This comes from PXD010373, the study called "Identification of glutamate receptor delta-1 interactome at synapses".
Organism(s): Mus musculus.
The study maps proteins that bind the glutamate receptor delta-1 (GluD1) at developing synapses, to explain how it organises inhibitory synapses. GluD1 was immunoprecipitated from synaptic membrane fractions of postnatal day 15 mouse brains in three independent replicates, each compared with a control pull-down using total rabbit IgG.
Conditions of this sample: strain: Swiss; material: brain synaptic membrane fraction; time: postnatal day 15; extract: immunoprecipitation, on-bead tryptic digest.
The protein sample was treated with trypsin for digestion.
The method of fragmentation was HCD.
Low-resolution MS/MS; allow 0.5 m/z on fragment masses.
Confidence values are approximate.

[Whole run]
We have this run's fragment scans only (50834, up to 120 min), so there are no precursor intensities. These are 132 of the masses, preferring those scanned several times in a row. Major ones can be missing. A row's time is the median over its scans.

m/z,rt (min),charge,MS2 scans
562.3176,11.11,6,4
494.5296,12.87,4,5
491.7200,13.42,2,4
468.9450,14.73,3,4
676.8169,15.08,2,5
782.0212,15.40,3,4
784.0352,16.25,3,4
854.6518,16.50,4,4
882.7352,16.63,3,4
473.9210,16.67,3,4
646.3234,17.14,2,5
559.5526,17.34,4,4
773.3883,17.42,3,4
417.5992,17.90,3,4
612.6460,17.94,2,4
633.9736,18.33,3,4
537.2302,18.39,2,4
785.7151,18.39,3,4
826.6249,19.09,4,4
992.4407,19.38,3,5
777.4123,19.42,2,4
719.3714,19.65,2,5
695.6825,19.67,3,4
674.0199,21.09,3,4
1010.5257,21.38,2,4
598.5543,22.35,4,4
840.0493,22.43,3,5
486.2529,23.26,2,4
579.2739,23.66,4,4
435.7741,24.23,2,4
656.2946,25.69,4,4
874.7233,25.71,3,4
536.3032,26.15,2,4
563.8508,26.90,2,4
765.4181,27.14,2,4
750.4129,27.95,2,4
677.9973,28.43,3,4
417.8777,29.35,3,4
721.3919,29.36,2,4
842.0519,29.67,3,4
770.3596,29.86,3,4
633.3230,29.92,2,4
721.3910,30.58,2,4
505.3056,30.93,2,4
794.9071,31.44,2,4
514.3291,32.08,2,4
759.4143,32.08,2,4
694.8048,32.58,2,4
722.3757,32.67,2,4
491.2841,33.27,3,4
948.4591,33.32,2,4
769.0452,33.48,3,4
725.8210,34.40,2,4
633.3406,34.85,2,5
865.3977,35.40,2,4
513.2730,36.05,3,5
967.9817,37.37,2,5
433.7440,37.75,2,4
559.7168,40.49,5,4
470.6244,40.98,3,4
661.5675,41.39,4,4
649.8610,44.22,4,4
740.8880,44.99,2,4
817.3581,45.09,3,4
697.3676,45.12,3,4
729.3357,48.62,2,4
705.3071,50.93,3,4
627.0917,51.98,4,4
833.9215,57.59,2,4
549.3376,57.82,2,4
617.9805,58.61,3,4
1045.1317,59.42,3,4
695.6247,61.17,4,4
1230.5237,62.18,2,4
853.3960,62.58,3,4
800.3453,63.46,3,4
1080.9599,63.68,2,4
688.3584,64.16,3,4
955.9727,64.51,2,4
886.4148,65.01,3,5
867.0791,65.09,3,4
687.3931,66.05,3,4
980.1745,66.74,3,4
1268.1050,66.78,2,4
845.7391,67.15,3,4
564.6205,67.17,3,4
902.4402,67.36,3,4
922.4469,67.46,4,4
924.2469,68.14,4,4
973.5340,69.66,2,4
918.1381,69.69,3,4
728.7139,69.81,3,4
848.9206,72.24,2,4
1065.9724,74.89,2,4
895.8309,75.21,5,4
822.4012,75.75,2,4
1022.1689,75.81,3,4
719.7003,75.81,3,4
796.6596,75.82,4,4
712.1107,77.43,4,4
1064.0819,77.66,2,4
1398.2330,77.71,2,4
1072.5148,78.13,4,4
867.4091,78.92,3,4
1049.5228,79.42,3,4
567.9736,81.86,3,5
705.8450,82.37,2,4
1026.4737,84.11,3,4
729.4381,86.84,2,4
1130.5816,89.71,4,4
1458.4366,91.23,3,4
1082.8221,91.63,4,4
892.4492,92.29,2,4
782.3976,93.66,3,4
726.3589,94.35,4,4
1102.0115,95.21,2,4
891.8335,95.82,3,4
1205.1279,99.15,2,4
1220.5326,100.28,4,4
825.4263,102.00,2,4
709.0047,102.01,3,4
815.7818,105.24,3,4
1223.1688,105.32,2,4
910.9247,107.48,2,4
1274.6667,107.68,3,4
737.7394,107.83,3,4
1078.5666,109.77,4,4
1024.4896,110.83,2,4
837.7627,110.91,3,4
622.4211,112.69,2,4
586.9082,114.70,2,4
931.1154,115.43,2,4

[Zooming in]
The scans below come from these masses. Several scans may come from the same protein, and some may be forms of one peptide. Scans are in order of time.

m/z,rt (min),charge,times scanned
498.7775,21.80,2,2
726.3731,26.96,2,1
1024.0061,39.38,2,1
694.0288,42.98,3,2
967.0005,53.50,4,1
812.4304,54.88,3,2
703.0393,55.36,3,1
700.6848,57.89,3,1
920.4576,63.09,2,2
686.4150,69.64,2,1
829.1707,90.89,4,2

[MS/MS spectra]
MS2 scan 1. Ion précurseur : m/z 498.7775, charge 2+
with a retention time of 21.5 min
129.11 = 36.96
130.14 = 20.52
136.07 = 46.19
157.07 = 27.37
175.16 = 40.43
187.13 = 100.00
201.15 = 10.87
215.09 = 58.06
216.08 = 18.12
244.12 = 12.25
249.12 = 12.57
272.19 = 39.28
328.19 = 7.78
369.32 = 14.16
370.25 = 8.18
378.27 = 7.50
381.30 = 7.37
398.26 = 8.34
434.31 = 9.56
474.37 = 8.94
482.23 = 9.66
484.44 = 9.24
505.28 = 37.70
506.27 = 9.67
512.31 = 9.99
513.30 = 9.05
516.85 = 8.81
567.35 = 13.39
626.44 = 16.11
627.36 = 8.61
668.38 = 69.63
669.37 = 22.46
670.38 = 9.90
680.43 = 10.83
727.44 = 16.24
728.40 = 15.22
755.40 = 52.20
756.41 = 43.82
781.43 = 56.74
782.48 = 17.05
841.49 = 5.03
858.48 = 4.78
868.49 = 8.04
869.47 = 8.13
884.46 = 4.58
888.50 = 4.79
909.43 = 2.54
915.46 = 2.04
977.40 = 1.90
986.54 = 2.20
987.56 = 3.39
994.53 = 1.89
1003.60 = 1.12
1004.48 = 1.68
Leading candidate: KLKDSYSR
P(correct): 0.98
Marked peaks:
755.40 → y6
136.07 → imm. Y
175.16 → y1
157.07 → y1-H2O
369.32 → y6-H2O 2+
244.12 → y2-H2O
512.31 → y4
868.49 → y7
378.27 → y6 2+

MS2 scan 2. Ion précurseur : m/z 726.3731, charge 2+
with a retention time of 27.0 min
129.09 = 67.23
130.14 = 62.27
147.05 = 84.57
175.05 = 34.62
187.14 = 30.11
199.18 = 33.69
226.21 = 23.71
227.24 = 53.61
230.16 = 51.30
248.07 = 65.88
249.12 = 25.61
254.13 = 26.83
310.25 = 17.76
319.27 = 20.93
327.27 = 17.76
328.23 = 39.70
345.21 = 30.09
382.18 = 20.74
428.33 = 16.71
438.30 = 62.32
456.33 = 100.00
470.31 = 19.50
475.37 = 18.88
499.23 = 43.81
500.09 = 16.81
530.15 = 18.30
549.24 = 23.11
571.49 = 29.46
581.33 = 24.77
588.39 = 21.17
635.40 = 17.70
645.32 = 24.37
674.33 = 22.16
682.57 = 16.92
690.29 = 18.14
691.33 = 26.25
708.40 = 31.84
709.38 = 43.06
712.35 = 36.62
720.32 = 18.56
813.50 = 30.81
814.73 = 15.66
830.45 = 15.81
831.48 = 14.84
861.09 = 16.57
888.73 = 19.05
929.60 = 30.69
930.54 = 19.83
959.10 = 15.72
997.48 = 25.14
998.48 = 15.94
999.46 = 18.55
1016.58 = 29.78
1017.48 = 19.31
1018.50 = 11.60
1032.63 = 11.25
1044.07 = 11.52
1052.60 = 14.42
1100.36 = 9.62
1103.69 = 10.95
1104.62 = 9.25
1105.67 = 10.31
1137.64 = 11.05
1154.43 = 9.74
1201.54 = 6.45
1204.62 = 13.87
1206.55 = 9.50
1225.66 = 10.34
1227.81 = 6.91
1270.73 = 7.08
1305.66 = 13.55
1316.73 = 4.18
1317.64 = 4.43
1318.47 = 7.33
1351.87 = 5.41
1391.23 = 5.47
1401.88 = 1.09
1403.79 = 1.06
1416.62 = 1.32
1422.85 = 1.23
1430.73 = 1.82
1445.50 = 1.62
Leading candidate: KPTEFIGGVSSTTQ
P(correct): 0.99
Marked peaks:
456.33 → b4
147.05 → y1
129.09 → y1-H2O
248.07 → y2
438.30 → b4-H2O
929.60 → b9
1016.58 → b10
226.21 → b2
930.54 → b9 isotope
1017.48 → b10 isotope
999.46 → b10-NH3
310.25 → b3-NH3
327.27 → b3
428.33 → a4
830.45 → b8
1204.62 → b12
1305.66 → b13
1103.69 → b11
1104.62 → b11 isotope

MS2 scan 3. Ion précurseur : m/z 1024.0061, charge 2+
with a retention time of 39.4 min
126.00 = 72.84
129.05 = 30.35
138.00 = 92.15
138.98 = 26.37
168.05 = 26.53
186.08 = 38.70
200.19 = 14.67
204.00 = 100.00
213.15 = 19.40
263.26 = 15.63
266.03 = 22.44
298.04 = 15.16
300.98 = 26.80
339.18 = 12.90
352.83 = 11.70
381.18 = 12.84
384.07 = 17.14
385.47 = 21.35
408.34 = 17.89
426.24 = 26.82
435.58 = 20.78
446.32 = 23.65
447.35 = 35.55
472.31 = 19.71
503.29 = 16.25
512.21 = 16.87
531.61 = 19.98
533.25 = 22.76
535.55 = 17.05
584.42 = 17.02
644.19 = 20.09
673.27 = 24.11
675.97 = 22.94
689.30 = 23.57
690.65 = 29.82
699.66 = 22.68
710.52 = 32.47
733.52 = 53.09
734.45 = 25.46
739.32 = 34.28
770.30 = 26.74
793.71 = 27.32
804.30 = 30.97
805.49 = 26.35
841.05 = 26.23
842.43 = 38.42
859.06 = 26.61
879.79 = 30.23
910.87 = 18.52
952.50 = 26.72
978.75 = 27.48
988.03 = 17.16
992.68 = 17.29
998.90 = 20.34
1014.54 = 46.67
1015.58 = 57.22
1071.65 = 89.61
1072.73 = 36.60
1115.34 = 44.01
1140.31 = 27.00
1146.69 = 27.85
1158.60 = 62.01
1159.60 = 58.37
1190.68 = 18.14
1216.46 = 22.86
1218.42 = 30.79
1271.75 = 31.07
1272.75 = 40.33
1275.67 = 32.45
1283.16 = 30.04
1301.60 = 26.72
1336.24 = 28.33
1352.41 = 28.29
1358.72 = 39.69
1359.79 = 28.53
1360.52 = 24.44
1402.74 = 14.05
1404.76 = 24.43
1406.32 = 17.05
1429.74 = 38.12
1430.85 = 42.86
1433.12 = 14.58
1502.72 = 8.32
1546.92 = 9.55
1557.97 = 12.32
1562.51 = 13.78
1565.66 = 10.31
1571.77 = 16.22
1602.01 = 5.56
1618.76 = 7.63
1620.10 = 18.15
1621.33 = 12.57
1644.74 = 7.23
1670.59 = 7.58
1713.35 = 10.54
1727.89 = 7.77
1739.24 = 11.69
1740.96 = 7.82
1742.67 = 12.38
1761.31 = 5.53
Leading candidate: SSIDSQASLSGPLAGSAAGSGAR
P(correct): 0.99
Marked peaks:
1071.65 → y13
1158.60 → y14
733.52 → y9
1014.54 → y12
1358.72 → y16
1429.74 → y17
1072.73 → y13 isotope
447.35 → y5
1271.75 → y15
804.30 → y10
1359.79 → y16 isotope
734.45 → y9 isotope
689.30 → b7
472.31 → b5-H2O
1557.97 → y18
1727.89 → b20-NH3
1644.74 → y19

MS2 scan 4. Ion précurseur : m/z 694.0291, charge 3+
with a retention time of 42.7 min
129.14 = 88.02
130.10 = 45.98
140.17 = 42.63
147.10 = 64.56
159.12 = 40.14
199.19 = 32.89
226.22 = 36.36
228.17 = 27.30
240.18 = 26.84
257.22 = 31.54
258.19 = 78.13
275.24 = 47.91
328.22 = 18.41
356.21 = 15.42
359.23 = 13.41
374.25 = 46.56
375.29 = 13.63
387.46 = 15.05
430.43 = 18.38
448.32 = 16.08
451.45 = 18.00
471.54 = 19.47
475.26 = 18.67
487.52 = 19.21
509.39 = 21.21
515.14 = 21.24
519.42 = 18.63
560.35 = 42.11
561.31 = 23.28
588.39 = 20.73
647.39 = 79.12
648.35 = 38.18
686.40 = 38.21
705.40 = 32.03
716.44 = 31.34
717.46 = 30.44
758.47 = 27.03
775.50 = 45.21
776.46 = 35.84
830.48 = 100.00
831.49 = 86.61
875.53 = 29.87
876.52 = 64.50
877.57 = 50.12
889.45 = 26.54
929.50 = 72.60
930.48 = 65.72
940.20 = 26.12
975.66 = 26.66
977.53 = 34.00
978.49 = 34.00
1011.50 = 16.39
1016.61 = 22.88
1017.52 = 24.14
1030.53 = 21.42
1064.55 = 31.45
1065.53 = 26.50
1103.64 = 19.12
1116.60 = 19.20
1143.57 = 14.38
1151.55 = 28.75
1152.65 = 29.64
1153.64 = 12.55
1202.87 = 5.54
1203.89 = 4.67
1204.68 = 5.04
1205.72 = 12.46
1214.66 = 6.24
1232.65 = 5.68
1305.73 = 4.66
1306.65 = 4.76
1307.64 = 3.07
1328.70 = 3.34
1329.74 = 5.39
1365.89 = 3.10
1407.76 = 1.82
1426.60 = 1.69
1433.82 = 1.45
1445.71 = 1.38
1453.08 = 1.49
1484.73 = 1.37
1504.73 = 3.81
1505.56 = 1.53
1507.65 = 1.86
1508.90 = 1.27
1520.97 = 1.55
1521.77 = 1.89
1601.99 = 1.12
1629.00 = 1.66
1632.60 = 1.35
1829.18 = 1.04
Against scan 2, this peptide measures about 628.33 Da heavier. Shared peaks include that scan's b2, b8, b9, b10, b11, b12 and b13. Moved by the same mass: scan 2's y1 to 775.50 (y6 here), y2 to 876.52 (y7 here).
Leading candidate: KPTEFIGGVSSTTQSWVQK
P(correct): 0.99
Marked peaks:
830.48 → b8
129.14 → y1-H2O
647.39 → y5
258.19 → y2-NH3
929.50 → b9
147.10 → y1
876.52 → y7
275.24 → y2
374.25 → y3
775.50 → y6
560.35 → y4
159.12 → imm. W
648.35 → y5 isotope
226.22 → b2
977.53 → y8
257.22 → y2-H2O
1064.55 → y9
716.44 → b6
1151.55 → y10
758.47 → y6-NH3
1065.53 → y9 isotope
1016.61 → b10
1103.64 → b11
356.21 → y3-H2O
387.46 → b7 2+
375.29 → y3 isotope
1232.65 → y11-H2O
1204.68 → b12
1306.65 → b13 isotope
1305.73 → b13
1433.82 → b14

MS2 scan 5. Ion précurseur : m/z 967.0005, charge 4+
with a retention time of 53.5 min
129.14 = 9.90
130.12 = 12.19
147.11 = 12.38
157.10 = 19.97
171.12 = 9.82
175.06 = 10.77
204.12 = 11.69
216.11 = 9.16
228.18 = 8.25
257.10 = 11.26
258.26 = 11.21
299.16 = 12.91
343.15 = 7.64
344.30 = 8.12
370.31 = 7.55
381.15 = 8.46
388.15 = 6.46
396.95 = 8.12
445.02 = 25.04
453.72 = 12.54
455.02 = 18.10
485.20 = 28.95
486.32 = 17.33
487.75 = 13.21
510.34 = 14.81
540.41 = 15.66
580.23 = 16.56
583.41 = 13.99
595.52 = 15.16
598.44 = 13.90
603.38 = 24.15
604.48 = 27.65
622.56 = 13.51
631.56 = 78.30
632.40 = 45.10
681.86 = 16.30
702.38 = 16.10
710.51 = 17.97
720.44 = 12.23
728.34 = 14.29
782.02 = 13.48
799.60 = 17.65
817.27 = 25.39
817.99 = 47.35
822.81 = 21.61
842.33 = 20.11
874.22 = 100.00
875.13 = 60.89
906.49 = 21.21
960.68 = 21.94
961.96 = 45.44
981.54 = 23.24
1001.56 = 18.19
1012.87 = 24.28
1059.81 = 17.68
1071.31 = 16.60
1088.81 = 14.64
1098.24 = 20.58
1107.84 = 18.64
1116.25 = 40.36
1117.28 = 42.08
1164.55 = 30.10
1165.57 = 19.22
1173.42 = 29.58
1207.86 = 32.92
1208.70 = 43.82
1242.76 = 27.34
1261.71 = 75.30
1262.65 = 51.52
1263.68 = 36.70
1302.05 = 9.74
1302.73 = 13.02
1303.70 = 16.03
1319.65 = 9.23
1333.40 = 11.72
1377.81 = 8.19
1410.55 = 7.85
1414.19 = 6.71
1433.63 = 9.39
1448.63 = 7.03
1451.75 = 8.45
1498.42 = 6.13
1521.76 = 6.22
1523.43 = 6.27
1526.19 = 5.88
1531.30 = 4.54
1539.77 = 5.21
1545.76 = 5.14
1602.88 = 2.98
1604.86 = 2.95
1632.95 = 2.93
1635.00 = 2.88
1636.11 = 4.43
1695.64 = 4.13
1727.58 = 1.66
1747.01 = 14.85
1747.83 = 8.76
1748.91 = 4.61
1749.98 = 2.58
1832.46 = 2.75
Leading candidate: unknown

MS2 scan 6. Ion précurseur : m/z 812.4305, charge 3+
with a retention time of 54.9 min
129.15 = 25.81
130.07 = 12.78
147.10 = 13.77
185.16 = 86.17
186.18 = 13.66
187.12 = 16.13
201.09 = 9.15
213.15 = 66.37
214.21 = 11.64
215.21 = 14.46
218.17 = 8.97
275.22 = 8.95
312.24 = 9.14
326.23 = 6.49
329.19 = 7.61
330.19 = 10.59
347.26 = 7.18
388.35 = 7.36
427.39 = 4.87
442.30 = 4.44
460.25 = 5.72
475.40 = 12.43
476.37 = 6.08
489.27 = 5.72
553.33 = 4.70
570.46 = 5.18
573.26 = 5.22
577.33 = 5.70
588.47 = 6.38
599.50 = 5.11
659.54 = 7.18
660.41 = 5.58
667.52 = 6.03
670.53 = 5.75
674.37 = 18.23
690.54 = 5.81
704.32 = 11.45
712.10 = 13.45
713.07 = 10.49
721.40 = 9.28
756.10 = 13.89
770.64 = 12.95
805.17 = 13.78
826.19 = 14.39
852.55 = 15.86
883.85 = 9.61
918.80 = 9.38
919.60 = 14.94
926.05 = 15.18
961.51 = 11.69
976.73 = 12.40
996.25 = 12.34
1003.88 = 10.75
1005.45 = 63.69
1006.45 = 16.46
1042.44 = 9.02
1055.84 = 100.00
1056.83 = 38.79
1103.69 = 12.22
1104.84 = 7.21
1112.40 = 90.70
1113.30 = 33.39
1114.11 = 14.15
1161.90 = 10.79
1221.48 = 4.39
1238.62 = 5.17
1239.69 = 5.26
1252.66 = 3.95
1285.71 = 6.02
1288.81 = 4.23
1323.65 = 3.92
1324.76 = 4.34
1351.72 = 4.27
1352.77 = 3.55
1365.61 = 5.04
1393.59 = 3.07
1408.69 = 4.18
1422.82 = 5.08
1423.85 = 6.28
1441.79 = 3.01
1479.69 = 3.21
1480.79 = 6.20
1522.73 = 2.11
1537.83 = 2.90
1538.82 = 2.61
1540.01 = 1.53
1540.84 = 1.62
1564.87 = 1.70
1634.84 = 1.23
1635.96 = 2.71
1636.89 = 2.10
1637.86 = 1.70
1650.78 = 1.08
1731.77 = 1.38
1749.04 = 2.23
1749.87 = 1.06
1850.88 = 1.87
Leading candidate: IVITGDADIDHDQALAQAIKEAK
P(correct): 0.99
Marked peaks:
1055.84 → y20 2+
1112.40 → y21 2+
185.16 → a2
213.15 → b2
1005.45 → y19 2+
129.15 → y1-H2O
826.19 → y15 2+
147.10 → y1
712.10 → y13 2+
475.40 → y4
976.73 → y18 2+
704.32 → y20 3+
1161.90 → y22 2+
330.19 → y3-NH3 or y6 2+
883.85 → y16 2+
918.80 → y17 2+
201.09 → y2-NH3
1042.44 → y10
218.17 → y2
329.19 → y3-H2O
347.26 → y3
659.54 → y6
326.23 → b3
588.47 → y5
1285.71 → y12
570.46 → y5-H2O
599.50 → b6
1422.82 → y13
427.39 → b4
1393.59 → b13
1537.83 → y14
1538.82 → y14 isotope
1650.78 → y15

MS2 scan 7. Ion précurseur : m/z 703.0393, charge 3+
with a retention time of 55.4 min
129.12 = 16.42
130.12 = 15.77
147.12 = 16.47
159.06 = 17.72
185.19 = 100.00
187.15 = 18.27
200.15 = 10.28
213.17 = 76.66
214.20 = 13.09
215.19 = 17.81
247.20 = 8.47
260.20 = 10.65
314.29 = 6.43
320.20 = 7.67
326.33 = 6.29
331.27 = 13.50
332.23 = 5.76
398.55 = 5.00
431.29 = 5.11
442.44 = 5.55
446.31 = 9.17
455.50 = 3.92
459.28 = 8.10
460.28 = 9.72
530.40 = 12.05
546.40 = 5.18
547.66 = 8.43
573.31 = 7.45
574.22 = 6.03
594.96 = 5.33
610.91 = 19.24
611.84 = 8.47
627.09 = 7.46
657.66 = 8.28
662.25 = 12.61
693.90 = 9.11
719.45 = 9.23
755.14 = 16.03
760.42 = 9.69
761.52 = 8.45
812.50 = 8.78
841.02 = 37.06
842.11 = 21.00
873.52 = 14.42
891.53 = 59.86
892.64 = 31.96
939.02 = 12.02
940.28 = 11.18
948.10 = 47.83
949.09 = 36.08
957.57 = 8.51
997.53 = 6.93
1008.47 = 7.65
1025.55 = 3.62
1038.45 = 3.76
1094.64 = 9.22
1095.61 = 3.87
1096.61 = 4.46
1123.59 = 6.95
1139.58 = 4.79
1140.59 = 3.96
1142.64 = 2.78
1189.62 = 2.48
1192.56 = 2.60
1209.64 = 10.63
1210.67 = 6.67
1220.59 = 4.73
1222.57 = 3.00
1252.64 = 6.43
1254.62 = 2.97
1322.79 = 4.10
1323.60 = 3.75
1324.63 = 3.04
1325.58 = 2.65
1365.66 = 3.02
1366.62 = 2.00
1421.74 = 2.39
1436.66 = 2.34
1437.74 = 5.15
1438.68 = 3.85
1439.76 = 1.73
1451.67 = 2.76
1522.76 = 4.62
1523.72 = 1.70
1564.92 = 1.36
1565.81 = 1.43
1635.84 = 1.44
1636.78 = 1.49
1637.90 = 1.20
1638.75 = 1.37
Relative to scan 6, the neutral mass is about 328.17 Da lighter. The peaks in common include scan 6's b2, b3 and y1. Shifted by that mass, divided by the ion's charge: that scan's y5 to 260.20 (y2 here), y6 to 331.27 (y3 here), y12 to 957.57 (y9 here), y13 to 1094.64 (y10 here), y13 2+ to 547.66 (y10 2+ here).
Leading candidate: IVITGDADIDHDQALAQAIK
P(correct): 0.99
Marked peaks:
185.19 → a2
213.17 → b2
891.53 → y17 2+
948.10 → y18 2+
841.02 → y16 2+
147.12 → y1
129.12 → y1-H2O
755.14 → y14 2+
331.27 → y3
662.25 → y12 2+
530.40 → y5
939.02 → y18-H2O 2+
260.20 → y2
1209.64 → y11
719.45 → y13 2+
1094.64 → y10
812.50 → y15 2+
957.57 → y9
547.66 → y10 2+
459.28 → y4
997.53 → y19 2+
1210.67 → y11 isotope
314.29 → y3-NH3
326.33 → b3
1437.74 → y13
1322.79 → y12
1095.61 → y10 isotope
1438.68 → y13 isotope
1323.60 → y12 isotope
1192.56 → y11-NH3

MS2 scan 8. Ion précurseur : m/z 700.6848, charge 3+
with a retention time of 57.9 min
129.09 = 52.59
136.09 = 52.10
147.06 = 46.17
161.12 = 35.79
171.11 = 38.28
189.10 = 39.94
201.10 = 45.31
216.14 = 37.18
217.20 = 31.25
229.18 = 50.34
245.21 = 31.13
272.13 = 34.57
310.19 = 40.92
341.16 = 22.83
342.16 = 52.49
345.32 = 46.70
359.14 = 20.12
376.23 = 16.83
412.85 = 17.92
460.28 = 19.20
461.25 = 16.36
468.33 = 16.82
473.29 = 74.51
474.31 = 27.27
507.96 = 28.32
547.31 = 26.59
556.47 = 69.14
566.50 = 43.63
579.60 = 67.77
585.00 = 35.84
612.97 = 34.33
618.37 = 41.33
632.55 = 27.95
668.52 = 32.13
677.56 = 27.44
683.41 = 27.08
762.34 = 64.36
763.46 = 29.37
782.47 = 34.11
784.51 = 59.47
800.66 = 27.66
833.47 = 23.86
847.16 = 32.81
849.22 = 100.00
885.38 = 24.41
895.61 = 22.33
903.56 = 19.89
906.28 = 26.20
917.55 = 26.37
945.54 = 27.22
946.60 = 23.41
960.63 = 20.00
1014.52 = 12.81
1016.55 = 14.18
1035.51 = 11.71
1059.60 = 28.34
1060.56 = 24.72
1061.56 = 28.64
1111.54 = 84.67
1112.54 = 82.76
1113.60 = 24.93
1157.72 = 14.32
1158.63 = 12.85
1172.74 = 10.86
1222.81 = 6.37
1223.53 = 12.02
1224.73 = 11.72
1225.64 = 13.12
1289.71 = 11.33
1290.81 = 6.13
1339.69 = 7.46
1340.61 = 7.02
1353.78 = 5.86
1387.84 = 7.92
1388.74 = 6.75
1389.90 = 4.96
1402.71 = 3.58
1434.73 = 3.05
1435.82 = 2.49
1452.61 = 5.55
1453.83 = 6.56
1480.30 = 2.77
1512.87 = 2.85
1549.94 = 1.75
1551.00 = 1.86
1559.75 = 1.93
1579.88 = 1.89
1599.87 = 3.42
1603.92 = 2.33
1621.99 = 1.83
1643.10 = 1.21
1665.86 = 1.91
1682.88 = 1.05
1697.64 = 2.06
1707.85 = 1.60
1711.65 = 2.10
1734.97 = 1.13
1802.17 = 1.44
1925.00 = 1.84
Leading candidate: STTNPFLDIPHDPNAAVYK
P(correct): 0.99
Marked peaks:
849.22 → y15 2+
1111.54 → y10
556.47 → y10 2+
762.34 → y7
129.09 → y1-H2O
136.09 → imm. Y
147.06 → y1
566.50 → y15 3+
310.19 → y2
189.10 → b2
171.11 → b2-H2O
161.12 → a2
272.13 → b3-H2O
612.97 → y11 2+
763.46 → y7 isotope
507.96 → y9 2+
800.66 → y14 2+
547.31 → y10-H2O 2+
906.28 → y16 2+
376.23 → a4
1014.52 → y9
1223.53 → b11
1339.69 → y12
1340.61 → y12 isotope
1452.61 → y13
1599.87 → y14
1434.73 → y13-H2O

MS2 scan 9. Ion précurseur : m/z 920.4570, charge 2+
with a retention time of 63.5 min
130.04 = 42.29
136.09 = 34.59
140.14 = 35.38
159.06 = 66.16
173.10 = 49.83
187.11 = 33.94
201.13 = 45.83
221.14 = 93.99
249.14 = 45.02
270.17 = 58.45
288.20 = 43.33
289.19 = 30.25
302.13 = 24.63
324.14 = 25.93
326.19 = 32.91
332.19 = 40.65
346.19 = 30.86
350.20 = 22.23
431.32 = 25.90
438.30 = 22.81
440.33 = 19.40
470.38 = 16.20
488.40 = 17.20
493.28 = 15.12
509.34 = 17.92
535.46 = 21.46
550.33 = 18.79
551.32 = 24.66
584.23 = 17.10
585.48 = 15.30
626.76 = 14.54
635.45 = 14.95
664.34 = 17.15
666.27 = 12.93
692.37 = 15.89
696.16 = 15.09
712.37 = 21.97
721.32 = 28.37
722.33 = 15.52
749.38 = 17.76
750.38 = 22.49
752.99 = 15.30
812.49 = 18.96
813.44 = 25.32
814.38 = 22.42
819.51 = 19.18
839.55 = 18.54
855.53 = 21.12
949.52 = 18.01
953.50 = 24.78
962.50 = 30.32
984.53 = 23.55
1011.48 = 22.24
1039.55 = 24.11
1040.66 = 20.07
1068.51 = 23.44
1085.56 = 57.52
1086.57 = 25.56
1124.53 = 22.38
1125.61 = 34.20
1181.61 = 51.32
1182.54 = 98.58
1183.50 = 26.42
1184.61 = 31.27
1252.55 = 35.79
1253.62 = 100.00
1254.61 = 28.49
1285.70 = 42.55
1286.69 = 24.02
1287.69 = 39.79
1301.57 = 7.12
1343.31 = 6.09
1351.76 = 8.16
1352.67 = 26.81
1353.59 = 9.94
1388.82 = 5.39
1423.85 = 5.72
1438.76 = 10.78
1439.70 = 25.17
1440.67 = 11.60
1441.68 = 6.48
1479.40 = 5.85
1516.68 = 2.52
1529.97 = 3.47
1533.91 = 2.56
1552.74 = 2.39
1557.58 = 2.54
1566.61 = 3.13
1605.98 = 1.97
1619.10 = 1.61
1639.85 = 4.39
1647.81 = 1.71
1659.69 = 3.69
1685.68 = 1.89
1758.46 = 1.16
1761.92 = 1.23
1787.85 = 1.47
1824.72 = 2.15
Leading candidate: unidentified

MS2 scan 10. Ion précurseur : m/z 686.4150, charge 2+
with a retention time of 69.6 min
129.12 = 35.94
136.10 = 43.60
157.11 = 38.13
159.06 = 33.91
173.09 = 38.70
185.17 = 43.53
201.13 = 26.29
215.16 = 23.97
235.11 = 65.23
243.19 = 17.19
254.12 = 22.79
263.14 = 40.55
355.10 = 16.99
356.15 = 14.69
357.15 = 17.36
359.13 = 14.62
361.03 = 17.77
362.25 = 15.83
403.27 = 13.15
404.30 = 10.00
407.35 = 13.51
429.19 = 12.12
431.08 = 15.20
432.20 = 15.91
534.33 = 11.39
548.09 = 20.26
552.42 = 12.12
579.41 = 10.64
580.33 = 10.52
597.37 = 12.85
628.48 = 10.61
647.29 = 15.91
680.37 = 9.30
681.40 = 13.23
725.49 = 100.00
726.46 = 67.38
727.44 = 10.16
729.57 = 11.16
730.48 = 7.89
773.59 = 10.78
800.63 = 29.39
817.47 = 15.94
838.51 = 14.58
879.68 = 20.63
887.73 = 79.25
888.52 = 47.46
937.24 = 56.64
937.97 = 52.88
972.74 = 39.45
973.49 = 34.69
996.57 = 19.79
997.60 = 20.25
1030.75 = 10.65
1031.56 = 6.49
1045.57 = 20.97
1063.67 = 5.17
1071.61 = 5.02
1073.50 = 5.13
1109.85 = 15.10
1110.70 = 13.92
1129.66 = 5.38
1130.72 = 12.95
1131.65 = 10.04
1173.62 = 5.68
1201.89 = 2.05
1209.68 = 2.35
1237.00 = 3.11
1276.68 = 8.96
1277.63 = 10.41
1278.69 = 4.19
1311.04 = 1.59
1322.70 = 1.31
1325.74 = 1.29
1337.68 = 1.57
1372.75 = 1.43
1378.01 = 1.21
Leading candidate: YVISAIPPVLTAK
P(correct): 0.70
Marked peaks:
725.49 → y7
235.11 → a2
263.14 → b2
129.12 → y1-H2O
201.13 → y2-NH3
996.57 → y10
432.20 → y4
647.29 → b6
1109.85 → y11
838.51 → y8
534.33 → b5
628.48 → y6

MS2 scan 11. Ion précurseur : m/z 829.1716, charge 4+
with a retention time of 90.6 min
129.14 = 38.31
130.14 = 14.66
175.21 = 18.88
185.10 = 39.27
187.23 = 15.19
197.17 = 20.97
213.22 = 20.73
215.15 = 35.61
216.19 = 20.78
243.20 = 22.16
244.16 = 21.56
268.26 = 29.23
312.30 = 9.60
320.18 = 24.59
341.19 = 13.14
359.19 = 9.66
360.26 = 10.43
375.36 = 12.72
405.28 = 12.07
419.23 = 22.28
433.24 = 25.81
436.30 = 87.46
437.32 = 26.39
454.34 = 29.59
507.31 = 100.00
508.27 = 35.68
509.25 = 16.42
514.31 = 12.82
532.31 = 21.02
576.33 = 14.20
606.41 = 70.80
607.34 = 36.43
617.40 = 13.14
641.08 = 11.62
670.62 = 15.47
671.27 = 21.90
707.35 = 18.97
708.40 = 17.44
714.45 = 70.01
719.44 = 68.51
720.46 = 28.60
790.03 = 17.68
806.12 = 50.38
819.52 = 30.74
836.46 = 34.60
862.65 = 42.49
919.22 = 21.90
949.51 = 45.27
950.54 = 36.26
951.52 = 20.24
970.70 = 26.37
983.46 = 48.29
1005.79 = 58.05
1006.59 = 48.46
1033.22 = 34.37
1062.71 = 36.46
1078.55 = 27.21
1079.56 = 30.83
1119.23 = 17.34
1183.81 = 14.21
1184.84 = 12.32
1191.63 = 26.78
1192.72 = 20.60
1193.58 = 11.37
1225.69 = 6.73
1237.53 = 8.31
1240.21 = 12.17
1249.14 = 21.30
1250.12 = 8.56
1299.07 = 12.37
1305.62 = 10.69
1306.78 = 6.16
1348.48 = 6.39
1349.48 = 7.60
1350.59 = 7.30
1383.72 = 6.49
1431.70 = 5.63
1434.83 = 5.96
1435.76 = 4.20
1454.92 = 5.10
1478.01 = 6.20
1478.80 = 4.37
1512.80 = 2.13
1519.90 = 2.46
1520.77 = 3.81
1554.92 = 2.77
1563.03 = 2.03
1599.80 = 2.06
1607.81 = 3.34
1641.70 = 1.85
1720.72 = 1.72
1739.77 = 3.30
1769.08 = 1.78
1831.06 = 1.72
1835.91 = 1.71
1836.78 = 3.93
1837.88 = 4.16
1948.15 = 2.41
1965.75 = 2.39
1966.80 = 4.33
Leading candidate: unassigned

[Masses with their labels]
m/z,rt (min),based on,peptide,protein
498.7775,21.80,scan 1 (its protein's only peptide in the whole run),KLKDSYSR,Small ubiquitin-related modifier (Q9D466) (rests on one peptide)
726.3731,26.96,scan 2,KPTEFIGGVSSTTQ,Epb41l3
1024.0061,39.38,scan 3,SSIDSQASLSGPLAGSAAGSGAR,Ccdc85c
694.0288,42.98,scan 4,KPTEFIGGVSSTTQSWVQK,Epb41l3
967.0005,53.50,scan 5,no label,-
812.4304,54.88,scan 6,IVITGDADIDHDQALAQAIKEAK,Epb41l3
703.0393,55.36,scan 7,IVITGDADIDHDQALAQAIK,Epb41l3
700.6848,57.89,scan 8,STTNPFLDIPHDPNAAVYK,Psd3
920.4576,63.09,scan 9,no label,-
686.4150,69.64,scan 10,YVISAIPPVLTAK (uncertain),"Maoa, if the peptide is right"
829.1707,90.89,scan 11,no label,-

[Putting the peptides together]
- Scans 2, 4, 6 and 7: 4 peptides of Band 4.1-like protein 3 (Epb41l3, Q9WV92). These scans cover residues 646-664 and 881-903 of its 929 residues.